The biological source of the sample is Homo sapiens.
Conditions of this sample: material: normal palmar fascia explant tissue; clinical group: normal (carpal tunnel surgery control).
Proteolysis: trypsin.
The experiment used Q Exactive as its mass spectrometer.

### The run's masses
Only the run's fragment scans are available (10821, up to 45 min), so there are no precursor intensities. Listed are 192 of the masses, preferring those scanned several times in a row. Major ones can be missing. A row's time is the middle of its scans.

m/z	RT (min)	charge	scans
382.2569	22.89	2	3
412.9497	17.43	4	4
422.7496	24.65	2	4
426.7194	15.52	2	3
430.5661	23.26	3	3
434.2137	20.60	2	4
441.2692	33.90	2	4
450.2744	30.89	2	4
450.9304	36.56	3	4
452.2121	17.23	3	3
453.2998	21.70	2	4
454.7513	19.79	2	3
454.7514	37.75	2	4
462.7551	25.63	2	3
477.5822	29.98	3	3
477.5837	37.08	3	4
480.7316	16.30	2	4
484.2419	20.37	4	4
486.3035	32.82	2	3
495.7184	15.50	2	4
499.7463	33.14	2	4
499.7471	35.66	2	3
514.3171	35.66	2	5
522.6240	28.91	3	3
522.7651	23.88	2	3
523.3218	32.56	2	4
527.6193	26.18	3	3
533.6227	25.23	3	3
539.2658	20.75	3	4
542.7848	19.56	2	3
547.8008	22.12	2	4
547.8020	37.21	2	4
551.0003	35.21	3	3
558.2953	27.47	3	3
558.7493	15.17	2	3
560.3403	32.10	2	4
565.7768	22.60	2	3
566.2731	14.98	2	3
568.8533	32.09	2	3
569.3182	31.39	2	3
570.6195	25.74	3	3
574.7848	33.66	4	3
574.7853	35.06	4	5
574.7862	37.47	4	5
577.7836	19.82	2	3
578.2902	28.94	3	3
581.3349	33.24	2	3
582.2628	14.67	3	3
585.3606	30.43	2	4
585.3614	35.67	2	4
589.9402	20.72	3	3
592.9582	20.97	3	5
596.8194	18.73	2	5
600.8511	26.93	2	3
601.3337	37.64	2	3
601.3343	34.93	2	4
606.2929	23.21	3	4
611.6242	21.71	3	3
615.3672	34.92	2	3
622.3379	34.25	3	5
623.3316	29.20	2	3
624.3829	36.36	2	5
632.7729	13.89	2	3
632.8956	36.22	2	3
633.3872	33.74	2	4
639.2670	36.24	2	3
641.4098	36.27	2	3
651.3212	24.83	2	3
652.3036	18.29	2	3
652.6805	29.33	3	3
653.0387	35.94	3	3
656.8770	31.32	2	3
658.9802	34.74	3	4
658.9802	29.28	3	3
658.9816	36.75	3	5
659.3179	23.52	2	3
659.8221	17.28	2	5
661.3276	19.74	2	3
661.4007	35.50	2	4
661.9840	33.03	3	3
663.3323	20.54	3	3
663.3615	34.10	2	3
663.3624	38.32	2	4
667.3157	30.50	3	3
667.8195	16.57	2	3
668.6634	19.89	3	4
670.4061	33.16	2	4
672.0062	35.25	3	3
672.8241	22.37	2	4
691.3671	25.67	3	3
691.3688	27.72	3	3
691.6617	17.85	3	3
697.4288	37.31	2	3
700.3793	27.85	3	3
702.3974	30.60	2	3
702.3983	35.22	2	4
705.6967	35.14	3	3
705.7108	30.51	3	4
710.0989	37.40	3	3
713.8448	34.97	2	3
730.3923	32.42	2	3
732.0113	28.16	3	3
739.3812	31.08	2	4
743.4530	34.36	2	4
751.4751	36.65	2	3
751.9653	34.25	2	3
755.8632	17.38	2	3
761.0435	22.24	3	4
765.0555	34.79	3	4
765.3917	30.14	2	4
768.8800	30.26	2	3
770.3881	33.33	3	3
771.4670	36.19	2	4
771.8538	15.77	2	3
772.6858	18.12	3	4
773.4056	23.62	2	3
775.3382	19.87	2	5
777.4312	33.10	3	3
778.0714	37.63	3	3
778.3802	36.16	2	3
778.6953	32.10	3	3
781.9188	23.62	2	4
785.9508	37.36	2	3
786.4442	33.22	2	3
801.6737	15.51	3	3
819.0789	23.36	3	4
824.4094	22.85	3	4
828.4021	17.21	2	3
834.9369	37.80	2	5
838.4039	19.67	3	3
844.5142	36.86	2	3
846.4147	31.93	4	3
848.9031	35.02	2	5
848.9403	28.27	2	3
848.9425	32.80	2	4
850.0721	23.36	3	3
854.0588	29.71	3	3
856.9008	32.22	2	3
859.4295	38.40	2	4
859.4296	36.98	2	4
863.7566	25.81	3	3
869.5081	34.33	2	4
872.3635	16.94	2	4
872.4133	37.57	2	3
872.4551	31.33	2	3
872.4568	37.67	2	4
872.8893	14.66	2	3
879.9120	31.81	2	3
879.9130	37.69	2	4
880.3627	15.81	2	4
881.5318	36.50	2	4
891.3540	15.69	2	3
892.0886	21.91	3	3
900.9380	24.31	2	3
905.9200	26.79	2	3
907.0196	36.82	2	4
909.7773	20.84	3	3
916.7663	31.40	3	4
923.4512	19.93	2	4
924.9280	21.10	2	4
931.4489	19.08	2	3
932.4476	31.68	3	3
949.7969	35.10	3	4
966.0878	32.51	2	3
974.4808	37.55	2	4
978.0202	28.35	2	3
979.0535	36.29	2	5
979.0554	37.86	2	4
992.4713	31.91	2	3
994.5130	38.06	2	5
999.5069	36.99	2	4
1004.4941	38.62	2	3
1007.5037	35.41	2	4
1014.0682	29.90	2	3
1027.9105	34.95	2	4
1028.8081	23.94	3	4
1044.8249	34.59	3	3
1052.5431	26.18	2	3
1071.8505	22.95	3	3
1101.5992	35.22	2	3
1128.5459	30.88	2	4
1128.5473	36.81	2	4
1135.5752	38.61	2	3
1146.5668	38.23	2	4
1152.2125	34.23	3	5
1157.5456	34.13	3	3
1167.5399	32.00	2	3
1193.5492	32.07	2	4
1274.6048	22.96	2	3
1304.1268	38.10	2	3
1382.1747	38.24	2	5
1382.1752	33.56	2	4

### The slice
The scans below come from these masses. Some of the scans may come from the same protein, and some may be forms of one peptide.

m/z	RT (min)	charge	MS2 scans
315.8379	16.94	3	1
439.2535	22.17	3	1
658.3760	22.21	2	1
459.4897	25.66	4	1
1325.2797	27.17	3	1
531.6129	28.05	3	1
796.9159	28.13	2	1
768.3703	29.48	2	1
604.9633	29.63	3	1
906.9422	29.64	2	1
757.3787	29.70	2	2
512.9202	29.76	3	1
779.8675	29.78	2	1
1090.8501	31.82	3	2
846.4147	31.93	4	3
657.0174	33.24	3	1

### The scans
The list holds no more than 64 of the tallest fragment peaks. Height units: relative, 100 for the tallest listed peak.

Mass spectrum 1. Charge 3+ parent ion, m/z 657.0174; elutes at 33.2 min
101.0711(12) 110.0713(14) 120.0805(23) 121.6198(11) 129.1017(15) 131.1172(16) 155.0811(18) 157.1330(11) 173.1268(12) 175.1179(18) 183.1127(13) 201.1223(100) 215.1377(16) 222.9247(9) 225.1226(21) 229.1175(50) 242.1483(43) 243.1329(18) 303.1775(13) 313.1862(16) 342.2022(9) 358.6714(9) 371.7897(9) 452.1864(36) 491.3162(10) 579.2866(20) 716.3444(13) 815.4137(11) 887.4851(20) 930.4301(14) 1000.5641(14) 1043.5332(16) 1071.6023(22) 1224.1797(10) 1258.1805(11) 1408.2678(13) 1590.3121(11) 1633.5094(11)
Best hit: DLLELQTLIDVHFEQR
Estimated probability: 99%
Protein: Troponin T, slow skeletal muscle (TNNT1, P13805)
Peak identities: 175.1179 [y1] | 303.1775 [y2] | 579.2866 [y4] | 716.3444 [y5] | 358.6714 [y5++] | 815.4137 [y6] | 930.4301 [y7] | 1043.5332 [y8] | 229.1175 [b2] | 342.2022 [b3] | 201.1223 [a2] | 215.1377 [internal-TL] | 225.1226 [internal-LE-H2O] | 242.1483 [internal-LQ] | 243.1329 [internal-LE] | 101.0711 [immonium Q] | 110.0713 [immonium H] | 120.0805 [immonium F]

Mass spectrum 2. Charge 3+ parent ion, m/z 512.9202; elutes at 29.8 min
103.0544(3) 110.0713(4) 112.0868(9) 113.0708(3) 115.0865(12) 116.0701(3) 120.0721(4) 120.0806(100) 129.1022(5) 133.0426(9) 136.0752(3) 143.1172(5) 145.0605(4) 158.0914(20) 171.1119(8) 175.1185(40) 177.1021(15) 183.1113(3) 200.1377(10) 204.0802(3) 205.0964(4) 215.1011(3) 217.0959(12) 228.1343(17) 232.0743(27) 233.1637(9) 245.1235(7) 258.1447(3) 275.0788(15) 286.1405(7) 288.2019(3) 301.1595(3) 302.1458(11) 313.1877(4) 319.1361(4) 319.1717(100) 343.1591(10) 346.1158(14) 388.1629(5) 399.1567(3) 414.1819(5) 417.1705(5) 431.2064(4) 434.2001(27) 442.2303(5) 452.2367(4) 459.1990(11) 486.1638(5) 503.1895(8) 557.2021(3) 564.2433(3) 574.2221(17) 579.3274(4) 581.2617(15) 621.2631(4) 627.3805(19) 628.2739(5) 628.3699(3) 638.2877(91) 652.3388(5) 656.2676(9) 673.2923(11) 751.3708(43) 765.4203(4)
Best hit: AC(cam)NLDVILGFDGSR
Estimated probability: 99%
Protein: Collagen alpha-3(VI) chain (COL6A3, P12111)
Peak identities: 175.1185 [y1] | 319.1717 [y3] | 434.2001 [y4] | 581.2617 [y5] | 638.2877 [y6] | 751.3708 [y7] | 232.0743 [b2] | 346.1158 [b3] | 459.1990 [b4] | 574.2221 [b5] | 673.2923 [b6] | 158.0914 [y1-NH3] | 245.1235 [y2-NH3] | 301.1595 [y3-H2O] | 302.1458 [y3-NH3] | 417.1705 [y4-NH3] | 564.2433 [y5-NH3] | 621.2631 [y6-NH3] | 557.2021 [b5-NH3] | 656.2676 [b6-NH3] | 204.0802 [a2] | 431.2064 [a4] | 143.1172 [internal-LG-CO] | 145.0605 [internal-GS] | 171.1119 [internal-LG] | 177.1021 [internal-GF-CO] | 200.1377 [internal-NL-CO] | 205.0964 [internal-GF] | 215.1011 [internal-DV] | 228.1343 [internal-NL] | 275.0788 [internal-C(cam)N] | 343.1591 [internal-NLD] | 388.1629 [internal-C(cam)NL] | 442.2303 [internal-NLDV] | 503.1895 [internal-C(cam)NLD] | 112.0868 [immonium R-NH3] | 120.0806 [immonium F] | 133.0426 [immonium C(cam)]

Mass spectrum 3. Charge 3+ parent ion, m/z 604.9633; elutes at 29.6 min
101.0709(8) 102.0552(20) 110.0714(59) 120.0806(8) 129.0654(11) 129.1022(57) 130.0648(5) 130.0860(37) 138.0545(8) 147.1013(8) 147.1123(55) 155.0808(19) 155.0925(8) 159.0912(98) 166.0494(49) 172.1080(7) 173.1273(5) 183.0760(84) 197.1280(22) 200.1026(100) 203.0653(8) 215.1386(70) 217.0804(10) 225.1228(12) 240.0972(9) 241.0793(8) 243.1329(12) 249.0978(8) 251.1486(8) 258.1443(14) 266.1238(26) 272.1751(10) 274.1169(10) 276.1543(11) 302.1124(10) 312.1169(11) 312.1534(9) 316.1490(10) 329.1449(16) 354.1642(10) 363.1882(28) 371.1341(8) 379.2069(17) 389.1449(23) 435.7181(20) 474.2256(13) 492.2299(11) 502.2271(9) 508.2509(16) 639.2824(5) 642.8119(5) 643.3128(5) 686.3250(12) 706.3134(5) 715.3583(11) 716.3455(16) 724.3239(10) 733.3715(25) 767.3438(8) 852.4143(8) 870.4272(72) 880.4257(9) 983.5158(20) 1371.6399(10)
Best hit: AQELSDWIHQLESEK
Estimated probability: 99%
Protein: Troponin T, slow skeletal muscle (TNNT1, P13805)
Peak identities: 147.1123 [y1] | 276.1543 [y2] | 363.1882 [y3] | 492.2299 [y4] | 733.3715 [y6] | 870.4272 [y7] | 435.7181 [y7++] | 983.5158 [y8] | 642.8119 [y10++] | 1371.6399 [y11] | 686.3250 [y11++] | 200.1026 [b2] | 329.1449 [b3] | 129.1022 [y1-H2O] | 130.0860 [y1-NH3] | 258.1443 [y2-H2O] | 715.3583 [y6-H2O] | 716.3455 [y6-NH3] | 852.4143 [y7-H2O] | 183.0760 [b2-NH3] | 312.1169 [b3-NH3] | 172.1080 [a2] | 203.0653 [internal-SD] | 215.1386 [internal-EL-CO] | 217.0804 [internal-ES] | 225.1228 [internal-EL-H2O] | 243.1329 [internal-EL] | 251.1486 [internal-IH] | 266.1238 [internal-HQ] | 274.1169 [internal-DW-CO] | 302.1124 [internal-DW] | 316.1490 [internal-LSD] | 371.1341 [internal-SDW-H2O] | 379.2069 [internal-IHQ] | 389.1449 [internal-SDW] | 502.2271 [internal-LSDW] | 508.2509 [internal-HQLE] | 101.0709 [immonium Q] | 102.0552 [immonium E] | 110.0714 [immonium H] | 159.0912 [immonium W] | 643.3128 [y10++ iso1]

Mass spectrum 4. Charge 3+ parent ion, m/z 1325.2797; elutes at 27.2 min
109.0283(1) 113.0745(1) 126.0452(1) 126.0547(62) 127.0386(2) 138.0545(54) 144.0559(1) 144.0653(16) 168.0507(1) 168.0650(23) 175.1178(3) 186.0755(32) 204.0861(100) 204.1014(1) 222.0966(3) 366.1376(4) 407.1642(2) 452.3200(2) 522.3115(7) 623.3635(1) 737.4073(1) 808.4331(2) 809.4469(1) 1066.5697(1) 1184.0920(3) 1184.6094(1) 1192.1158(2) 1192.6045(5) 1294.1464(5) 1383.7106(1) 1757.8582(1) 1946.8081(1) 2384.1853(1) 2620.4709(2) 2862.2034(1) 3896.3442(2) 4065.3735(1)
Best hit: no confident match

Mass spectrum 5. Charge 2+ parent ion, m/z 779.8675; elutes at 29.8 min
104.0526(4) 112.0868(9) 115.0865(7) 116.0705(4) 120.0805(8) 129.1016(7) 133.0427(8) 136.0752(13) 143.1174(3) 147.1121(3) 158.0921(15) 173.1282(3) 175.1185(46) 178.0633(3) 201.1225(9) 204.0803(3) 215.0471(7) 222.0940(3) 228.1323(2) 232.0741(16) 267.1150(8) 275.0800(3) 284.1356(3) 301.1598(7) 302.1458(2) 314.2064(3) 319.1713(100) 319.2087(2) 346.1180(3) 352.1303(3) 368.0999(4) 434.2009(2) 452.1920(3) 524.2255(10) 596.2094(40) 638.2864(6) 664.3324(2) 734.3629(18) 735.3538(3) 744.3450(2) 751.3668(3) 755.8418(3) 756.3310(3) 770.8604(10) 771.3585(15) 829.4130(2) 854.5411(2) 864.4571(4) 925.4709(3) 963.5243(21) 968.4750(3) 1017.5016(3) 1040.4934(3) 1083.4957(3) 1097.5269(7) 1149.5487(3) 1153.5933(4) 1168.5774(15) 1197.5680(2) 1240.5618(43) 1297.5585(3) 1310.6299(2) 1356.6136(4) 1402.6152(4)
Relative to scan 2, this peptide measures about 21.98 Da heavier. The peaks in common include scan 2's b2, b3, y1, y3, y4, y6 and y7. Shifted by that mass: scan 2's b5 to 596.2094.
Best hit: AC(cam)NLDVILGFDGSR, carrying a sodium ion in place of a proton (+21.982 Da) at an undetermined site
Estimated probability: 90%
Protein: Collagen alpha-3(VI) chain (COL6A3, P12111)
Peak identities: 175.1185 [y1] | 319.1713 [y3] | 434.2009 [y4] | 638.2864 [y6] | 751.3668 [y7] | 864.4571 [y8] | 963.5243 [y9] | 664.3324 [y12++] | 744.3450 [y13++] | 232.0741 [b2] | 346.1180 [b3] | 596.2094 [b5] | 1240.5618 [b11] | 158.0921 [y1-NH3] | 301.1598 [y3-H2O] | 302.1458 [y3-NH3] | 1083.4957 [y10-NH3] | 1310.6299 [y12-NH3] | 204.0803 [a2] | 770.8604 [p-H2O++] | 771.3585 [p-NH3++] | 228.1323 [internal-NL] | 275.0800 [internal-C(cam)N] | 112.0868 [immonium R-NH3] | 120.0805 [immonium F] | 133.0427 [immonium C(cam)]

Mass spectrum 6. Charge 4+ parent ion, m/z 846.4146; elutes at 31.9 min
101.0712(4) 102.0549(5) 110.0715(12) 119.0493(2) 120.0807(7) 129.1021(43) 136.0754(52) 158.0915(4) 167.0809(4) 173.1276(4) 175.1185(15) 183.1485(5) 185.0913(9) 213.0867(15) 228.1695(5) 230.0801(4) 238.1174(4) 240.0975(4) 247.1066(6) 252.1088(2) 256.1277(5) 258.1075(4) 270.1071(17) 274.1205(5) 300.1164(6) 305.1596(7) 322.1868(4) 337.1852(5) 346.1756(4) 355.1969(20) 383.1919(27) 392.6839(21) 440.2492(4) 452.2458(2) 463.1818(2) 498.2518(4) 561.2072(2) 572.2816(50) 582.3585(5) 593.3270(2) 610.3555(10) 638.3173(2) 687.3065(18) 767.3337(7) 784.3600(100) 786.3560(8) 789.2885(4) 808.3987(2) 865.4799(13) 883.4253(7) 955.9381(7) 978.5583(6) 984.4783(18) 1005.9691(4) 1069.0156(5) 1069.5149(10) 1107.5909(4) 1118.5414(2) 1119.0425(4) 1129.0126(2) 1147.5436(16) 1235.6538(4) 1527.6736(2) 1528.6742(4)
Best hit: KVPDGLPSALEQLYMEHNNVYTVPDSYFR
Estimated probability: 99%
Protein: Fibromodulin (FMOD, Q06828)
Peak identities: 175.1185 [y1] | 322.1868 [y2] | 572.2816 [y4] | 687.3065 [y5] | 784.3600 [y6] | 392.6839 [y6++] | 883.4253 [y7] | 984.4783 [y8] | 1147.5436 [y9] | 228.1695 [b2] | 440.2492 [b4] | 610.3555 [b6] | 865.4799 [b9] | 978.5583 [b10] | 1107.5909 [b11] | 1235.6538 [b12] | 1069.0156 [b19++] | 1118.5414 [b20++] | 158.0915 [y1-NH3] | 305.1596 [y2-NH3] | 767.3337 [y6-NH3] | 593.3270 [b6-NH3] | 582.3585 [a6] | 167.0809 [internal-PS-H2O] | 185.0913 [internal-PS] | 213.0867 [internal-PD] | 238.1174 [internal-PSA-H2O] | 240.0975 [internal-EQ-H2O] | 252.1088 [internal-HN] | 256.1277 [internal-PSA] | 258.1075 [internal-EQ] | 270.1071 [internal-PDG] | 300.1164 [internal-PDS] | 355.1969 [internal-GLPS] | 383.1919 [internal-PDGL] | 463.1818 [internal-PDSY] | 498.2518 [internal-PSALE] | 561.2072 [internal-YMEH] | 101.0712 [immonium Q] | 102.0549 [immonium E] | 110.0715 [immonium H] | 120.0807 [immonium F] | 136.0754 [immonium Y] | 1069.5149 [b19++ iso1] | 1119.0425 [b20++ iso1]

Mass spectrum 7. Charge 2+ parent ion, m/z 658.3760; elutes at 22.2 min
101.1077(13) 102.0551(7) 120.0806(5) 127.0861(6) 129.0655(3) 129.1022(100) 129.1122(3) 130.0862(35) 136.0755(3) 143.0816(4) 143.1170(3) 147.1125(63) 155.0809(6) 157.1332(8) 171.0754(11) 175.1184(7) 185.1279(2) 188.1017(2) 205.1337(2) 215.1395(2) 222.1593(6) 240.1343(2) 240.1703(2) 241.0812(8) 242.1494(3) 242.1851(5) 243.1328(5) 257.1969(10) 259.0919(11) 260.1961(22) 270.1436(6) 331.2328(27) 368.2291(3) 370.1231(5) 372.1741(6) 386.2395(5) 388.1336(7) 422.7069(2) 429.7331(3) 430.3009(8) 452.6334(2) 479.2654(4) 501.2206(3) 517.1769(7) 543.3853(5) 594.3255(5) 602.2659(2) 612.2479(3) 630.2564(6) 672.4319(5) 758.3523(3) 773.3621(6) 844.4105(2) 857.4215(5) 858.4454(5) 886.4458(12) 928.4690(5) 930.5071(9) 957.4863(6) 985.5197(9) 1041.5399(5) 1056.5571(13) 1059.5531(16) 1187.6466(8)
Best hit: KKEEEELVALK
Estimated probability: 99%
Protein: Troponin T, slow skeletal muscle (TNNT1, P13805) (or a close relative)
Peak identities: 147.1125 [y1] | 260.1961 [y2] | 331.2328 [y3] | 430.3009 [y4] | 543.3853 [y5] | 672.4319 [y6] | 930.5071 [y8] | 1059.5531 [y9] | 1187.6466 [y10] | 594.3255 [y10++] | 257.1969 [b2] | 386.2395 [b3] | 773.3621 [b6] | 886.4458 [b7] | 985.5197 [b8] | 1056.5571 [b9] | 129.1022 [y1-H2O] | 130.0862 [y1-NH3] | 242.1851 [y2-H2O] | 1041.5399 [y9-H2O] | 240.1703 [b2-NH3] | 368.2291 [b3-H2O] | 101.1077 [a1] | 157.1332 [internal-AL-CO] | 185.1279 [internal-AL] | 215.1395 [internal-EL-CO] | 241.0812 [internal-EE-H2O] | 243.1328 [internal-EL] | 259.0919 [internal-EE] | 370.1231 [internal-EEE-H2O] | 372.1741 [internal-EEL] | 388.1336 [internal-EEE] | 501.2206 [internal-EEEL] | 517.1769 [internal-EEEE] | 102.0551 [immonium E]

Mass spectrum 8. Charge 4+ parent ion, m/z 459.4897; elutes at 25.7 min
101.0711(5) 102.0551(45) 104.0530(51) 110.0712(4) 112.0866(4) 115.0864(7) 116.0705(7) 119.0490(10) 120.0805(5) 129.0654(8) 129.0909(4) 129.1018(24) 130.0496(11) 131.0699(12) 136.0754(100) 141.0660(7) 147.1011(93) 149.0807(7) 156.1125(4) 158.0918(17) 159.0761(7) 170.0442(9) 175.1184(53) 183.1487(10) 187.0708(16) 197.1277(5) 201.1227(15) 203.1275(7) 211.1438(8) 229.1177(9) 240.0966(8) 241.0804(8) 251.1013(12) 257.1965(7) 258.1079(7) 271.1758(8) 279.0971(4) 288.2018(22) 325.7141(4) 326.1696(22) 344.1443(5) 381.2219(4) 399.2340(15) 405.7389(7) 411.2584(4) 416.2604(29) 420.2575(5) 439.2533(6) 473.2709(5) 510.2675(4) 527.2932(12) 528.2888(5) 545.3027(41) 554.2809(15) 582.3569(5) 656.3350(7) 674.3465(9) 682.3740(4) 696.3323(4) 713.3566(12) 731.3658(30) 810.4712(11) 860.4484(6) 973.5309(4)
Best hit: KKPLDIDYMGEEQLR
Estimated probability: 99%
Protein: Troponin T, slow skeletal muscle (TNNT1, P13805)
Peak identities: 175.1184 [y1] | 288.2018 [y2] | 416.2604 [y3] | 545.3027 [y4] | 674.3465 [y5] | 731.3658 [y6] | 257.1965 [b2] | 129.1018 [b2++] | 582.3569 [b5] | 810.4712 [b7] | 405.7389 [b7++] | 973.5309 [b8] | 554.2809 [b14+++] | 158.0918 [y1-NH3] | 271.1758 [y2-NH3] | 399.2340 [y3-NH3] | 527.2932 [y4-H2O] | 656.3350 [y5-H2O] | 713.3566 [y6-H2O] | 159.0761 [internal-GE-CO] | 183.1487 [internal-PL-CO] | 187.0708 [internal-GE] | 201.1227 [internal-LD-CO] | 211.1438 [internal-PL] | 229.1177 [internal-LD] | 240.0966 [internal-EQ-H2O] | 251.1013 [internal-DY-CO] | 258.1079 [internal-EQ] | 279.0971 [internal-DY] | 326.1696 [internal-PLD] | 344.1443 [internal-DID] | 439.2533 [internal-PLDI] | 101.0711 [immonium Q] | 102.0551 [immonium E] | 104.0530 [immonium M] | 112.0866 [immonium R-NH3] | 136.0754 [immonium Y]

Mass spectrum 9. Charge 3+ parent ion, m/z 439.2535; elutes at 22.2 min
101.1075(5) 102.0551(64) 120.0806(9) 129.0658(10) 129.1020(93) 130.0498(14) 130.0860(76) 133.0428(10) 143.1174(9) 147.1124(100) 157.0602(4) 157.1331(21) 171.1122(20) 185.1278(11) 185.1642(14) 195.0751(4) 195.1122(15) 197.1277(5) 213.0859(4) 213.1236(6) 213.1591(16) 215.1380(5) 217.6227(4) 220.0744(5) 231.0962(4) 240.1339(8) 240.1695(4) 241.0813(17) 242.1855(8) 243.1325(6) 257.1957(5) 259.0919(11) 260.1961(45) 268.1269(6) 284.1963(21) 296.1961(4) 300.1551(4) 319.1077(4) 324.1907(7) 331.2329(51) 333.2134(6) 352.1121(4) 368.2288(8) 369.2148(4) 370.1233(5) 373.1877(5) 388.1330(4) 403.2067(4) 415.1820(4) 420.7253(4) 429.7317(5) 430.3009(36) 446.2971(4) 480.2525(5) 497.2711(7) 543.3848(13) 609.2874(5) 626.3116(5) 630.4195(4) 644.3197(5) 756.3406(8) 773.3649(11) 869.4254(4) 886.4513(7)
Same neutral mass as scan 7, at another charge and at about the same time. The peaks in common include scan 7's b2, b6, b7, y1, y2, y3, y4 and y5.
Best hit: KKEEEELVALK
Estimated probability: 99%
Protein: Troponin T, slow skeletal muscle (TNNT1, P13805) (or a close relative)
Peak identities: 147.1124 [y1] | 260.1961 [y2] | 331.2329 [y3] | 430.3009 [y4] | 543.3848 [y5] | 257.1957 [b2] | 129.1020 [b2++] | 644.3197 [b5] | 773.3649 [b6] | 886.4513 [b7] | 130.0860 [y1-NH3] | 242.1855 [y2-H2O] | 240.1695 [b2-NH3] | 368.2288 [b3-H2O] | 369.2148 [b3-NH3] | 497.2711 [b4-H2O] | 626.3116 [b5-H2O] | 756.3406 [b6-NH3] | 869.4254 [b7-NH3] | 101.1075 [a1] | 143.1174 [internal-VA-CO] | 157.1331 [internal-AL-CO] | 171.1122 [internal-VA] | 185.1278 [internal-AL] | 185.1642 [internal-LV-CO] | 213.1591 [internal-LV] | 215.1380 [internal-EL-CO] | 231.0962 [internal-EE-CO] | 241.0813 [internal-EE-H2O] | 243.1325 [internal-EL] | 259.0919 [internal-EE] | 284.1963 [internal-LVA] | 370.1233 [internal-EEE-H2O] | 388.1330 [internal-EEE] | 102.0551 [immonium E]

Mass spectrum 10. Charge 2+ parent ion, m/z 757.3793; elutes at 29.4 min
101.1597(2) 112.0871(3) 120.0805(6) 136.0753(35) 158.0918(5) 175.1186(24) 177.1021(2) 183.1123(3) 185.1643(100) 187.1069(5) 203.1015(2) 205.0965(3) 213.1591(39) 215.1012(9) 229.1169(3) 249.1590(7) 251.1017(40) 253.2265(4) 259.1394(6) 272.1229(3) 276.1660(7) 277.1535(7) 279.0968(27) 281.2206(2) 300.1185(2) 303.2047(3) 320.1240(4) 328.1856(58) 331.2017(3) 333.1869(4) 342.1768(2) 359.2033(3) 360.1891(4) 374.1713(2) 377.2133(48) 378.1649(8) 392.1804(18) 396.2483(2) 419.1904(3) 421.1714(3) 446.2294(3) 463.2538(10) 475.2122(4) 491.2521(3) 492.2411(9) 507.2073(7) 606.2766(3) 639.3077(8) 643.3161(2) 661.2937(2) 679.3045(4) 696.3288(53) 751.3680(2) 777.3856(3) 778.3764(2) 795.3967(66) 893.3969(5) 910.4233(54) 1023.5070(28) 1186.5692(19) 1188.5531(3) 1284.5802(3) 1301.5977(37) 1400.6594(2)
Best hit: LVDYLDVGFDTTR
Estimated probability: 99%
Protein: Collagen alpha-3(VI) chain (COL6A3, P12111)
Peak identities: 175.1186 [y1] | 276.1660 [y2] | 377.2133 [y3] | 492.2411 [y4] | 639.3077 [y5] | 696.3288 [y6] | 795.3967 [y7] | 910.4233 [y8] | 1023.5070 [y9] | 1186.5692 [y10] | 1301.5977 [y11] | 1400.6594 [y12] | 213.1591 [b2] | 328.1856 [b3] | 491.2521 [b4] | 158.0918 [y1-NH3] | 259.1394 [y2-NH3] | 359.2033 [y3-H2O] | 360.1891 [y3-NH3] | 475.2122 [y4-NH3] | 679.3045 [y6-NH3] | 777.3856 [y7-H2O] | 778.3764 [y7-NH3] | 893.3969 [y8-NH3] | 1284.5802 [y11-NH3] | 185.1643 [a2] | 463.2538 [a4] | 177.1021 [internal-GF-CO] | 187.1069 [internal-VD-CO] | 203.1015 [internal-TT] | 205.0965 [internal-GF] | 215.1012 [internal-VD] | 229.1169 [internal-LD] | 249.1590 [internal-YL-CO] | 251.1017 [internal-DY-CO] | 272.1229 [internal-DVG] | 277.1535 [internal-YL] | 279.0968 [internal-DY] | 320.1240 [internal-GFD] | 378.1649 [internal-VDY] | 392.1804 [internal-DYL] | 419.1904 [internal-DVGF] | 421.1714 [internal-GFDT] | 507.2073 [internal-DYLD] | 112.0871 [immonium R-NH3] | 120.0805 [immonium F] | 136.0753 [immonium Y]

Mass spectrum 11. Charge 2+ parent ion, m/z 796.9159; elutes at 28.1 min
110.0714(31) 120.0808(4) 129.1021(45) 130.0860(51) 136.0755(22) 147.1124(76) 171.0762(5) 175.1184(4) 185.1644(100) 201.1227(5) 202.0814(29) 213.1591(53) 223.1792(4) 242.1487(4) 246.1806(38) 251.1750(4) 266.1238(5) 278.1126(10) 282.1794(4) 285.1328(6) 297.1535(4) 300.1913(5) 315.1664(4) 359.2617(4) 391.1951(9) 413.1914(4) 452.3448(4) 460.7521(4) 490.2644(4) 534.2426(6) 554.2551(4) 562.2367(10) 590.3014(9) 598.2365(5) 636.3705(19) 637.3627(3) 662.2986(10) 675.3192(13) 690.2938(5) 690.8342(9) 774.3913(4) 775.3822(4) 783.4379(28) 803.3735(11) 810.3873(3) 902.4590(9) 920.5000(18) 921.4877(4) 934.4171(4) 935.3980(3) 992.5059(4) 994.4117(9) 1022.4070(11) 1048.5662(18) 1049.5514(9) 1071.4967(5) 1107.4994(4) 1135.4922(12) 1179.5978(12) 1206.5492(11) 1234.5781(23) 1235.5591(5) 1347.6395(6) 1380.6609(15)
Best hit: VLSNMGAHFGGYLVK
Estimated probability: 99%
Protein: Troponin T, slow skeletal muscle (TNNT1, P13805)
Peak identities: 147.1124 [y1] | 246.1806 [y2] | 359.2617 [y3] | 636.3705 [y6] | 783.4379 [y7] | 920.5000 [y8] | 460.7521 [y8++] | 1048.5662 [y10] | 1179.5978 [y11] | 590.3014 [y11++] | 1380.6609 [y13] | 690.8342 [y13++] | 213.1591 [b2] | 300.1913 [b3] | 810.3873 [b8] | 1071.4967 [b11] | 1234.5781 [b12] | 1347.6395 [b13] | 129.1021 [y1-H2O] | 130.0860 [y1-NH3] | 282.1794 [b3-H2O] | 185.1644 [a2] | 201.1227 [internal-LS] | 202.0814 [internal-SN] | 266.1238 [internal-GAH] | 278.1126 [internal-GGY] | 285.1328 [internal-HF] | 297.1535 [internal-LSN-H2O] | 315.1664 [internal-LSN] | 391.1951 [internal-GGYL] | 413.1914 [internal-GAHF] | 110.0714 [immonium H] | 120.0808 [immonium F] | 136.0755 [immonium Y]

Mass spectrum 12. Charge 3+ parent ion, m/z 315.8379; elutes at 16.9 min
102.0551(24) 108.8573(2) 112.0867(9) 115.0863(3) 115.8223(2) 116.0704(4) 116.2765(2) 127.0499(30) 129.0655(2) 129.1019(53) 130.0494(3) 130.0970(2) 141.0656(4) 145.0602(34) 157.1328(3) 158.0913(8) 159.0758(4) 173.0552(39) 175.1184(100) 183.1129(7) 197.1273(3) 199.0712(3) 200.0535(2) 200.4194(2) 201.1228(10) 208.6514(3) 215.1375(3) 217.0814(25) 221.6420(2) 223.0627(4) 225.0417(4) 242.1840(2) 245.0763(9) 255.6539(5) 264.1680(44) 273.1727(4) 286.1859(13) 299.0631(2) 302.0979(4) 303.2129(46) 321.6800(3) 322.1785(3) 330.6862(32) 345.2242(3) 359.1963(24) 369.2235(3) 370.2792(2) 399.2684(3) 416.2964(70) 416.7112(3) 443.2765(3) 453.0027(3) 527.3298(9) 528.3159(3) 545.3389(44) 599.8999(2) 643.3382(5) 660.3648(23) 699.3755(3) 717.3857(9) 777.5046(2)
Best hit: LDGN(deam)EIKR
Estimated probability: 99%
Protein: Fibromodulin (FMOD, Q06828)
Peak identities: 175.1184 [y1] | 303.2129 [y2] | 416.2964 [y3] | 208.6514 [y3++] | 545.3389 [y4] | 273.1727 [y4++] | 660.3648 [y5] | 330.6862 [y5++] | 717.3857 [y6] | 359.1963 [y6++] | 416.7112 [y7++] | 158.0913 [y1-NH3] | 286.1859 [y2-NH3] | 399.2684 [y3-NH3] | 527.3298 [y4-H2O] | 528.3159 [y4-NH3] | 264.1680 [y4-H2O++] | 643.3382 [y5-NH3] | 321.6800 [y5-H2O++] | 699.3755 [y6-H2O] | 201.1228 [a2] | 145.0602 [internal-DG-CO] | 173.0552 [internal-DG] | 217.0814 [internal-N(deam)E-CO] | 242.1840 [internal-IK] | 245.0763 [internal-N(deam)E] | 302.0979 [internal-GN(deam)E] | 102.0551 [immonium E] | 112.0867 [immonium R-NH3]

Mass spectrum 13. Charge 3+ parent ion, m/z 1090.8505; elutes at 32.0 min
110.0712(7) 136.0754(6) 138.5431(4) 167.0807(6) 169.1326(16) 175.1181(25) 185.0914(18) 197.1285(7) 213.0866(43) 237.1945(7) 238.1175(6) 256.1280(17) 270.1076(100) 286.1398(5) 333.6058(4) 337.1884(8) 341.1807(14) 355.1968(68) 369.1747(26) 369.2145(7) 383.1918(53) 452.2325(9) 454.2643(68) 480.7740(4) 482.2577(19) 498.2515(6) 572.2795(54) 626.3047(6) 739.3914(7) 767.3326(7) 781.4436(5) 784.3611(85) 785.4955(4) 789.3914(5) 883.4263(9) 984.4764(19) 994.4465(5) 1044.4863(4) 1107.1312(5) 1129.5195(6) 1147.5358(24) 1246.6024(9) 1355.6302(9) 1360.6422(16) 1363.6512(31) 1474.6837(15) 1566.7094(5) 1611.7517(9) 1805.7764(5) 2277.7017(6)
Compared with scan 6, this peptide measures about 112.10 Da lighter. The peaks in common include scan 6's y1, y4, y6, y7, y8 and y9.
Best hit: VPDGLPSALEQLYM(ox)EHNNVYTVPDSYFR
Estimated probability: 90%
Protein: Fibromodulin (FMOD, Q06828)
Peak identities: 175.1181 [y1] | 572.2795 [y4] | 784.3611 [y6] | 883.4263 [y7] | 984.4764 [y8] | 1147.5358 [y9] | 1246.6024 [y10] | 1360.6422 [y11] | 1474.6837 [y12] | 1611.7517 [y13] | 197.1285 [b2] | 369.1747 [b4] | 482.2577 [b5] | 767.3326 [y6-NH3] | 1129.5195 [y9-H2O] | 169.1326 [a2] | 341.1807 [a4] | 454.2643 [a5] | 238.1175 [internal-PSA-H2O] | 256.1280 [internal-PSA] | 270.1076 [internal-PDG] | 286.1398 [internal-DGL] | 355.1968 [internal-GLPS] | 369.2145 [internal-LPSA] | 383.1918 [internal-PDGL] | 498.2515 [internal-PSALE] | 110.0712 [immonium H] | 136.0754 [immonium Y]

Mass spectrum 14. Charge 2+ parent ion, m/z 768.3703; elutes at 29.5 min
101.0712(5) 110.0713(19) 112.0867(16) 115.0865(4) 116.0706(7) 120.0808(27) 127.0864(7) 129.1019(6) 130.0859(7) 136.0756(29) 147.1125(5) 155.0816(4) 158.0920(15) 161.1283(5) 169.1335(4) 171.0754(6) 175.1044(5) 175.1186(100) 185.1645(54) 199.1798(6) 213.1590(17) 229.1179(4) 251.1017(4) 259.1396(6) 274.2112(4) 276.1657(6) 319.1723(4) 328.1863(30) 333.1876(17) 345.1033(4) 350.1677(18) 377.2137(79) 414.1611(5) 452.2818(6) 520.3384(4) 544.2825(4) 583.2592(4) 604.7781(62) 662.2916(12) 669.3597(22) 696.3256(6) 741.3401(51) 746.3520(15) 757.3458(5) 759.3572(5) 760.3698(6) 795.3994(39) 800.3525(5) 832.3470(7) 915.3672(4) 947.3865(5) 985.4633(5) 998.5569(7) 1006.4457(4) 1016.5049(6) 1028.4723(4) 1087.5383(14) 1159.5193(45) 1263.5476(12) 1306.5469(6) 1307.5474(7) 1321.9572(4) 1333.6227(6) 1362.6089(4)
Compared with scan 10, the neutral mass is about 21.98 Da heavier. Recurring here: that scan's b2, b3, y1, y2, y3, y6 and y7.
Best hit: LVDYLDVGFDTTR and a sodium ion in place of a proton (+21.982 Da), position not fixed by the fragments
Estimated probability: 90%
Protein: Collagen alpha-3(VI) chain (COL6A3, P12111)
Peak identities: 175.1186 [y1] | 276.1657 [y2] | 377.2137 [y3] | 696.3256 [y6] | 795.3994 [y7] | 604.7781 [y10++] | 662.2916 [y11++] | 213.1590 [b2] | 328.1863 [b3] | 741.3401 [b6] | 1159.5193 [b10] | 158.0920 [y1-NH3] | 259.1396 [y2-NH3] | 915.3672 [y8-NH3] | 1028.4723 [y9-NH3] | 1306.5469 [y11-NH3] | 185.1645 [a2] | 759.3572 [p-H2O++] | 251.1017 [internal-LD(na)] | 350.1677 [internal-LD(na)V] | 414.1611 [internal-YLD(na)] | 112.0867 [immonium R-NH3] | 120.0808 [immonium F] | 136.0756 [immonium Y] | 1307.5474 [y11-NH3 iso1]

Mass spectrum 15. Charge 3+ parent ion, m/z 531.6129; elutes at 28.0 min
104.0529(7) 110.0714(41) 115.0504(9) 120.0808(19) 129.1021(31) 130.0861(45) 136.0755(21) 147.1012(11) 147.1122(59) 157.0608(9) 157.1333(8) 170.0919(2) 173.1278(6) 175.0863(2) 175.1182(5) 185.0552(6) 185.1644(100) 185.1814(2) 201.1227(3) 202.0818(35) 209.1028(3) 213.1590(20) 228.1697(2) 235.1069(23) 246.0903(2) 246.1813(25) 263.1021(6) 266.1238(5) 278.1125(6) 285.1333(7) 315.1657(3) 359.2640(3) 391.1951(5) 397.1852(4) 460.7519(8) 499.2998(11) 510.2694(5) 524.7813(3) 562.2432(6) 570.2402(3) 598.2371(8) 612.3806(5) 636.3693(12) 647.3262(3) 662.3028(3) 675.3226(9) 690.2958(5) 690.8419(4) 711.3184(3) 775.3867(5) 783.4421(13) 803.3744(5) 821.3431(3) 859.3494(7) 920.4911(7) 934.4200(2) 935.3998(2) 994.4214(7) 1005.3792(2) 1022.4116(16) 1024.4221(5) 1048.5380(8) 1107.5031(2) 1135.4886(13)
The same neutral mass as scan 11, at another charge and at about the same time. Shared peaks include that scan's y1, y2, y3, y6, y7, y8, y8++ and y13++.
Best hit: VLSNMGAHFGGYLVK
Estimated probability: 99%
Protein: Troponin T, slow skeletal muscle (TNNT1, P13805)
Peak identities: 147.1122 [y1] | 246.1813 [y2] | 359.2640 [y3] | 636.3693 [y6] | 783.4421 [y7] | 920.4911 [y8] | 460.7519 [y8++] | 524.7813 [y10++] | 647.3262 [y12++] | 690.8419 [y13++] | 213.1590 [b2] | 129.1021 [y1-H2O] | 130.0861 [y1-NH3] | 228.1697 [y2-H2O] | 397.1852 [b8-NH3++] | 185.1644 [a2] | 115.0504 [internal-GG] | 173.1278 [internal-LS-CO] | 201.1227 [internal-LS] | 202.0818 [internal-SN] | 209.1028 [internal-AH] | 246.0903 [internal-NM] | 266.1238 [internal-GAH] | 278.1125 [internal-GGY] | 285.1333 [internal-HF] | 315.1657 [internal-LSN] | 391.1951 [internal-GGYL] | 104.0529 [immonium M] | 110.0714 [immonium H] | 120.0808 [immonium F] | 136.0755 [immonium Y]

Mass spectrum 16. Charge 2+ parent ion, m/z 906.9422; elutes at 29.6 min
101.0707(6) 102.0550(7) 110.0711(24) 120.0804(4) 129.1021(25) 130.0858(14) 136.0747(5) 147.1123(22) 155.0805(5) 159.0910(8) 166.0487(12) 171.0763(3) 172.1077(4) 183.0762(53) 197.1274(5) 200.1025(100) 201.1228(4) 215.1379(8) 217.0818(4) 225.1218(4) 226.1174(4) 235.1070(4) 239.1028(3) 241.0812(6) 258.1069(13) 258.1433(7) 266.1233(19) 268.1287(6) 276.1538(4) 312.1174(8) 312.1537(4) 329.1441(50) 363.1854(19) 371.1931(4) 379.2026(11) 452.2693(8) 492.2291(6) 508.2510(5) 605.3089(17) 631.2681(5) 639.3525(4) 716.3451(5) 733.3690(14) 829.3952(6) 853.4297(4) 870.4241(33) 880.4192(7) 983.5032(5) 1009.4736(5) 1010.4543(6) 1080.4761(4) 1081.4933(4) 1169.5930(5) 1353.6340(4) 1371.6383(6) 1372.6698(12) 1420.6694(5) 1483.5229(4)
The same neutral mass as scan 3, in a different charge state and at about the same time. Recurring here: that scan's y1, y2, y3, y4, y6, y7, y8 and y11.
Best hit: AQELSDWIHQLESEK
Estimated probability: 99%
Protein: Troponin T, slow skeletal muscle (TNNT1, P13805)
Peak identities: 147.1123 [y1] | 276.1538 [y2] | 363.1854 [y3] | 492.2291 [y4] | 605.3089 [y5] | 733.3690 [y6] | 870.4241 [y7] | 983.5032 [y8] | 1169.5930 [y9] | 1371.6383 [y11] | 200.1025 [b2] | 329.1441 [b3] | 129.1021 [y1-H2O] | 130.0858 [y1-NH3] | 258.1433 [y2-H2O] | 716.3451 [y6-NH3] | 1353.6340 [y11-H2O] | 183.0762 [b2-NH3] | 312.1174 [b3-NH3] | 172.1077 [a2] | 201.1228 [internal-LS] | 217.0818 [internal-ES] | 258.1069 [internal-QE] | 266.1233 [internal-HQ] | 371.1931 [internal-QEL] | 508.2510 [internal-HQLE] | 101.0707 [immonium Q] | 102.0550 [immonium E] | 110.0711 [immonium H] | 159.0910 [immonium W]

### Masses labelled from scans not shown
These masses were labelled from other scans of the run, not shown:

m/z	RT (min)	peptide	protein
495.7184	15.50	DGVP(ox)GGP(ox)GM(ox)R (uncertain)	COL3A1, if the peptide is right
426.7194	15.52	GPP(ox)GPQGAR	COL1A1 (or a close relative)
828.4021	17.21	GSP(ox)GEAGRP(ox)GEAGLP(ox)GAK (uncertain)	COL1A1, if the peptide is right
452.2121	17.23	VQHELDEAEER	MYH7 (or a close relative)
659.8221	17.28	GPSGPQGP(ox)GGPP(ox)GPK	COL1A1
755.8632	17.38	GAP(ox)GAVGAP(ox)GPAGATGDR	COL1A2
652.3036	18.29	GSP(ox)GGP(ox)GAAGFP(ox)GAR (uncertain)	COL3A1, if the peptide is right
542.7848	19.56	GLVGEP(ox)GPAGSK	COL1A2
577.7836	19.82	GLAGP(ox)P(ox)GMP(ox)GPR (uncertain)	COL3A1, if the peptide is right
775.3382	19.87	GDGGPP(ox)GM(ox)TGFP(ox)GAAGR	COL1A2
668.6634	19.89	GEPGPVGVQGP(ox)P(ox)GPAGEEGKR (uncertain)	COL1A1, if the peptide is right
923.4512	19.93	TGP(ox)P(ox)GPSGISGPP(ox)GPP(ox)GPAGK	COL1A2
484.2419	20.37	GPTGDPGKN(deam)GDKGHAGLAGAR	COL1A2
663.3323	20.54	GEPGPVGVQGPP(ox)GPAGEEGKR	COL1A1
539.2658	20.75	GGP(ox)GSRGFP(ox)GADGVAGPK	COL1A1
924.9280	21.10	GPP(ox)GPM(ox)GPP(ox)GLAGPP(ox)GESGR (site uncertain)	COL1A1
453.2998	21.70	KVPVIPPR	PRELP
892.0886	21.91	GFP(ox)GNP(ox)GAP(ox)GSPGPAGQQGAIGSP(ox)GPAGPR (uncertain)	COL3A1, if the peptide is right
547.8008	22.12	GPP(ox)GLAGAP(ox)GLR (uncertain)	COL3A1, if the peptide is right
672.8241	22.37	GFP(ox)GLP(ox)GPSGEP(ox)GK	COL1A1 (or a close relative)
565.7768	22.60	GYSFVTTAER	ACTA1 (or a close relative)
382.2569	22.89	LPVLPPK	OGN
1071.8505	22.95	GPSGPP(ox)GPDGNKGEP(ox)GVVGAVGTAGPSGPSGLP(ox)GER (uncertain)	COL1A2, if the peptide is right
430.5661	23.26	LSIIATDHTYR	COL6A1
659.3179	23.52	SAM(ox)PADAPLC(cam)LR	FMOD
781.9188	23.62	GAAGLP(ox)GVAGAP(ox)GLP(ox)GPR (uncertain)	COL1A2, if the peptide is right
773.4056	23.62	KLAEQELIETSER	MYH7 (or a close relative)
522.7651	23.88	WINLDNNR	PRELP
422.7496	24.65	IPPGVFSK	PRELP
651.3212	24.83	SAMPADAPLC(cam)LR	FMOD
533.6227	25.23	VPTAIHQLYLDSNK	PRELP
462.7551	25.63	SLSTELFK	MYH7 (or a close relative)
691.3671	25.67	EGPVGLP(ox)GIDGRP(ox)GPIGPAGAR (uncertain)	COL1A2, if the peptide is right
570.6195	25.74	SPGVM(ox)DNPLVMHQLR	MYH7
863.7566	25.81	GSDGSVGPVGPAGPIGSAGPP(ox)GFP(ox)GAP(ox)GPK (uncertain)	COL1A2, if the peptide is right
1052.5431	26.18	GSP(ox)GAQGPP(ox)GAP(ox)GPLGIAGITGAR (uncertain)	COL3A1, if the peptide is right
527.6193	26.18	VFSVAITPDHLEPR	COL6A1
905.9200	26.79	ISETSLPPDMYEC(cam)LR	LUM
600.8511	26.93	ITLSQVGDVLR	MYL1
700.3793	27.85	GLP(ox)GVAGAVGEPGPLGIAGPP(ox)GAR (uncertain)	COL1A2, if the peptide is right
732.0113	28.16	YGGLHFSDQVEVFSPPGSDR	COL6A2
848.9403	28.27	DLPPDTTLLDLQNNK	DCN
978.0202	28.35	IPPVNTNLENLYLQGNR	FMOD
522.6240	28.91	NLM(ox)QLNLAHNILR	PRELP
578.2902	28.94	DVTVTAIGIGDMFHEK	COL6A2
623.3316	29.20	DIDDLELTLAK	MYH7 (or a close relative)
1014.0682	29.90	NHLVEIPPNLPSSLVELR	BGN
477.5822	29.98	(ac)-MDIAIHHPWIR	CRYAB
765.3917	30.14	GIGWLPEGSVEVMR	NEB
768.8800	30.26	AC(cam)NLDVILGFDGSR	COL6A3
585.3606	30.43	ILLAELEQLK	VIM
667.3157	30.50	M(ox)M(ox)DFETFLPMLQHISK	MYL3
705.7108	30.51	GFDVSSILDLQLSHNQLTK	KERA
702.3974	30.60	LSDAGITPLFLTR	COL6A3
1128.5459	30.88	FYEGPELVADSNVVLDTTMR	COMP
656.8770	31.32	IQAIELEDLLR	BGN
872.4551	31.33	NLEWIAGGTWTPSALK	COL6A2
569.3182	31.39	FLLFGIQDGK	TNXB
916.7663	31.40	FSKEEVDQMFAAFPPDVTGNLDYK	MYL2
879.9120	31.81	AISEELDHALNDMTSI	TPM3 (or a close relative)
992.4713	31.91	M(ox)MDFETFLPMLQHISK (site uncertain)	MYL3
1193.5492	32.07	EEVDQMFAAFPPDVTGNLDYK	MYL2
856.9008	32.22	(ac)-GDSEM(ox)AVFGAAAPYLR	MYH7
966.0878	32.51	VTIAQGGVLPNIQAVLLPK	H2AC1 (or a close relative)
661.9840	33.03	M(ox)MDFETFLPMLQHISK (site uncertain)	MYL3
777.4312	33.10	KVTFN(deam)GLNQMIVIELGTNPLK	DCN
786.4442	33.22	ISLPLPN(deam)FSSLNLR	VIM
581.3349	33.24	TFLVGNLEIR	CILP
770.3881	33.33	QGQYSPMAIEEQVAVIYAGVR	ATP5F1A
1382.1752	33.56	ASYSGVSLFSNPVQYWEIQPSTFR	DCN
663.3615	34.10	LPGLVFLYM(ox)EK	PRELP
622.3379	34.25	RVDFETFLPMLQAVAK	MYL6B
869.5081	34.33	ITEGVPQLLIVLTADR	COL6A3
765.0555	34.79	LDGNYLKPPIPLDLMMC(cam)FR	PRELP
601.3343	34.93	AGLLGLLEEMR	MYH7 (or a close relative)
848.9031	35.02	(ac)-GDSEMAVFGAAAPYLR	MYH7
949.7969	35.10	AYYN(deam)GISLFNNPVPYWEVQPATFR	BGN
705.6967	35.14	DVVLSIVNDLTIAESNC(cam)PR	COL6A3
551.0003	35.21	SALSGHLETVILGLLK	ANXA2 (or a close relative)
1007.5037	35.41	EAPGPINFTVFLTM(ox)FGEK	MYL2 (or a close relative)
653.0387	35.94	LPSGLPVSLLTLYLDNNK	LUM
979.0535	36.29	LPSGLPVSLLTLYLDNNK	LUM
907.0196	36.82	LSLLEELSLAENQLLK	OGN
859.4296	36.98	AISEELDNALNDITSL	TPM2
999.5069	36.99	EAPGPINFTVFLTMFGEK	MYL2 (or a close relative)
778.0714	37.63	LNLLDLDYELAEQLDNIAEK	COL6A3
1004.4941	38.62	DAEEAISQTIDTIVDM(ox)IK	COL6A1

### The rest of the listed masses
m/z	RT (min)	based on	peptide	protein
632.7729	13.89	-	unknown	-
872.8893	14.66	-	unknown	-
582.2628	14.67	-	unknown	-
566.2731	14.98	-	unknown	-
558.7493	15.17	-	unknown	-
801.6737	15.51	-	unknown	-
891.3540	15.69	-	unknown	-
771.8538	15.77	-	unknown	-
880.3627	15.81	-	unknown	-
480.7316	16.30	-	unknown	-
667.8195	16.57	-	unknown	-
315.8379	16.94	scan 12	LDGN(deam)EIKR	FMOD
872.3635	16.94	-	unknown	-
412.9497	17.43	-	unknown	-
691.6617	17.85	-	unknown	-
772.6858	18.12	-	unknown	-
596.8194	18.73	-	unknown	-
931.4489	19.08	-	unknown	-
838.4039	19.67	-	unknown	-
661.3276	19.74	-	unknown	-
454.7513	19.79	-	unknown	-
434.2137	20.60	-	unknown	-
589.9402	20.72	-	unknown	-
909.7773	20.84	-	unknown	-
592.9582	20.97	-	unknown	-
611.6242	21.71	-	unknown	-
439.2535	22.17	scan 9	KKEEEELVALK	TNNT1 (or a close relative)
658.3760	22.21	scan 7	KKEEEELVALK	TNNT1 (or a close relative)
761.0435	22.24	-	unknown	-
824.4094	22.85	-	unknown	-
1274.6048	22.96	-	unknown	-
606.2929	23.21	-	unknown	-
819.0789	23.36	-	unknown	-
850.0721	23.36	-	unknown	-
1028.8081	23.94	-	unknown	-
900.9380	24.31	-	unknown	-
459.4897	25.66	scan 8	KKPLDIDYMGEEQLR	TNNT1
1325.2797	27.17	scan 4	unknown	-
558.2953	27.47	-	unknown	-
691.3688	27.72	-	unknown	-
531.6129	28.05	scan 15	VLSNMGAHFGGYLVK	TNNT1
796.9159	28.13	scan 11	VLSNMGAHFGGYLVK	TNNT1
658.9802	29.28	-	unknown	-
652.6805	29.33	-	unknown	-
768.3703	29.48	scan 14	LVDYLDVGFDTTR + a sodium ion in place of a proton (+21.982 Da) (site open)	COL6A3
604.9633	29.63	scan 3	AQELSDWIHQLESEK	TNNT1
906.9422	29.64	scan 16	AQELSDWIHQLESEK	TNNT1
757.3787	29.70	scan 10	LVDYLDVGFDTTR	COL6A3
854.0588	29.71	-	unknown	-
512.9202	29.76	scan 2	AC(cam)NLDVILGFDGSR	COL6A3
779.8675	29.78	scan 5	AC(cam)NLDVILGFDGSR with a sodium ion in place of a proton (+21.982 Da) (unlocalised)	COL6A3
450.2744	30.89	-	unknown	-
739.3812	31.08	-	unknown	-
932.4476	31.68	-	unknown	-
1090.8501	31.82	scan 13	VPDGLPSALEQLYM(ox)EHNNVYTVPDSYFR	FMOD
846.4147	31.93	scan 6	KVPDGLPSALEQLYMEHNNVYTVPDSYFR	FMOD
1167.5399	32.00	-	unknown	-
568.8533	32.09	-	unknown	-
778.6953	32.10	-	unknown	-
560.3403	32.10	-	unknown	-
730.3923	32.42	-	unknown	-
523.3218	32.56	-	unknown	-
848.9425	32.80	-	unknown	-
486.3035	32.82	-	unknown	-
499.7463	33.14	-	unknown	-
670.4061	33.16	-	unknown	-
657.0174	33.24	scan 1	DLLELQTLIDVHFEQR	TNNT1
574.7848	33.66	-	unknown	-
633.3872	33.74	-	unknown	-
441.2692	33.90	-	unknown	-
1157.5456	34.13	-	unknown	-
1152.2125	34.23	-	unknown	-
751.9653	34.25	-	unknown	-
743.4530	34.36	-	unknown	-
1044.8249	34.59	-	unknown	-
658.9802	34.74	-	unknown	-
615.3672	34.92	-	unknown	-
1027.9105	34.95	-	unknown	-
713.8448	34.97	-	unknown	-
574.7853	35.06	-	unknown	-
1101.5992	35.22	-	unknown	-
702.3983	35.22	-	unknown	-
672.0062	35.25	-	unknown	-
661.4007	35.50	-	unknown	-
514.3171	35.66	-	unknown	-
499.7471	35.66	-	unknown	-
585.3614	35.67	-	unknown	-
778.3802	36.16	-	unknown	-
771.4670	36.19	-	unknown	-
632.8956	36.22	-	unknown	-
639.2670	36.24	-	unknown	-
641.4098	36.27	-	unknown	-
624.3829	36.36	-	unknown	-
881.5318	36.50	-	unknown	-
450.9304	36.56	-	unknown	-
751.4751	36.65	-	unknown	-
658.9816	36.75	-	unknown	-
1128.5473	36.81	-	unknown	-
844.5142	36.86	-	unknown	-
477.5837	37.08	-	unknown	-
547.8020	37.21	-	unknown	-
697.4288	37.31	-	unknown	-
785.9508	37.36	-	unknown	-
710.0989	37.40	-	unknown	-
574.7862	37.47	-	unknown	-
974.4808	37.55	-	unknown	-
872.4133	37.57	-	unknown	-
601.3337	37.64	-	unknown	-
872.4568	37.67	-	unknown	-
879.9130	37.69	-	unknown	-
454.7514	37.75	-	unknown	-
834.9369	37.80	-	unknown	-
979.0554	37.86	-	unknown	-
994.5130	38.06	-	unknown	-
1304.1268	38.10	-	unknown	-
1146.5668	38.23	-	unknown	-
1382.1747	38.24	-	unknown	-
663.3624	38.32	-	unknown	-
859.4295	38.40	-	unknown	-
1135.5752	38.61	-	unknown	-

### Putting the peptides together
- Scans 1, 3, 7, 8, 9, 11, 15 and 16: 5 peptides of Troponin T, slow skeletal muscle (TNNT1, P13805). These scans cover residues 74-100, 153-167, 190-204 and 223-237 of its 278 residues. 1 of the peptides could also come from a close relative.
- Scans 2, 5, 10 and 14: 2 peptides of Collagen alpha-3(VI) chain (COL6A3, P12111). These scans cover residues 1258-1270 and 1834-1847 of its 3177 residues.
- Scans 6, 12 and 13: 3 peptides of Fibromodulin (FMOD, Q06828). These scans cover residues 237-265 and 350-357 of its 376 residues.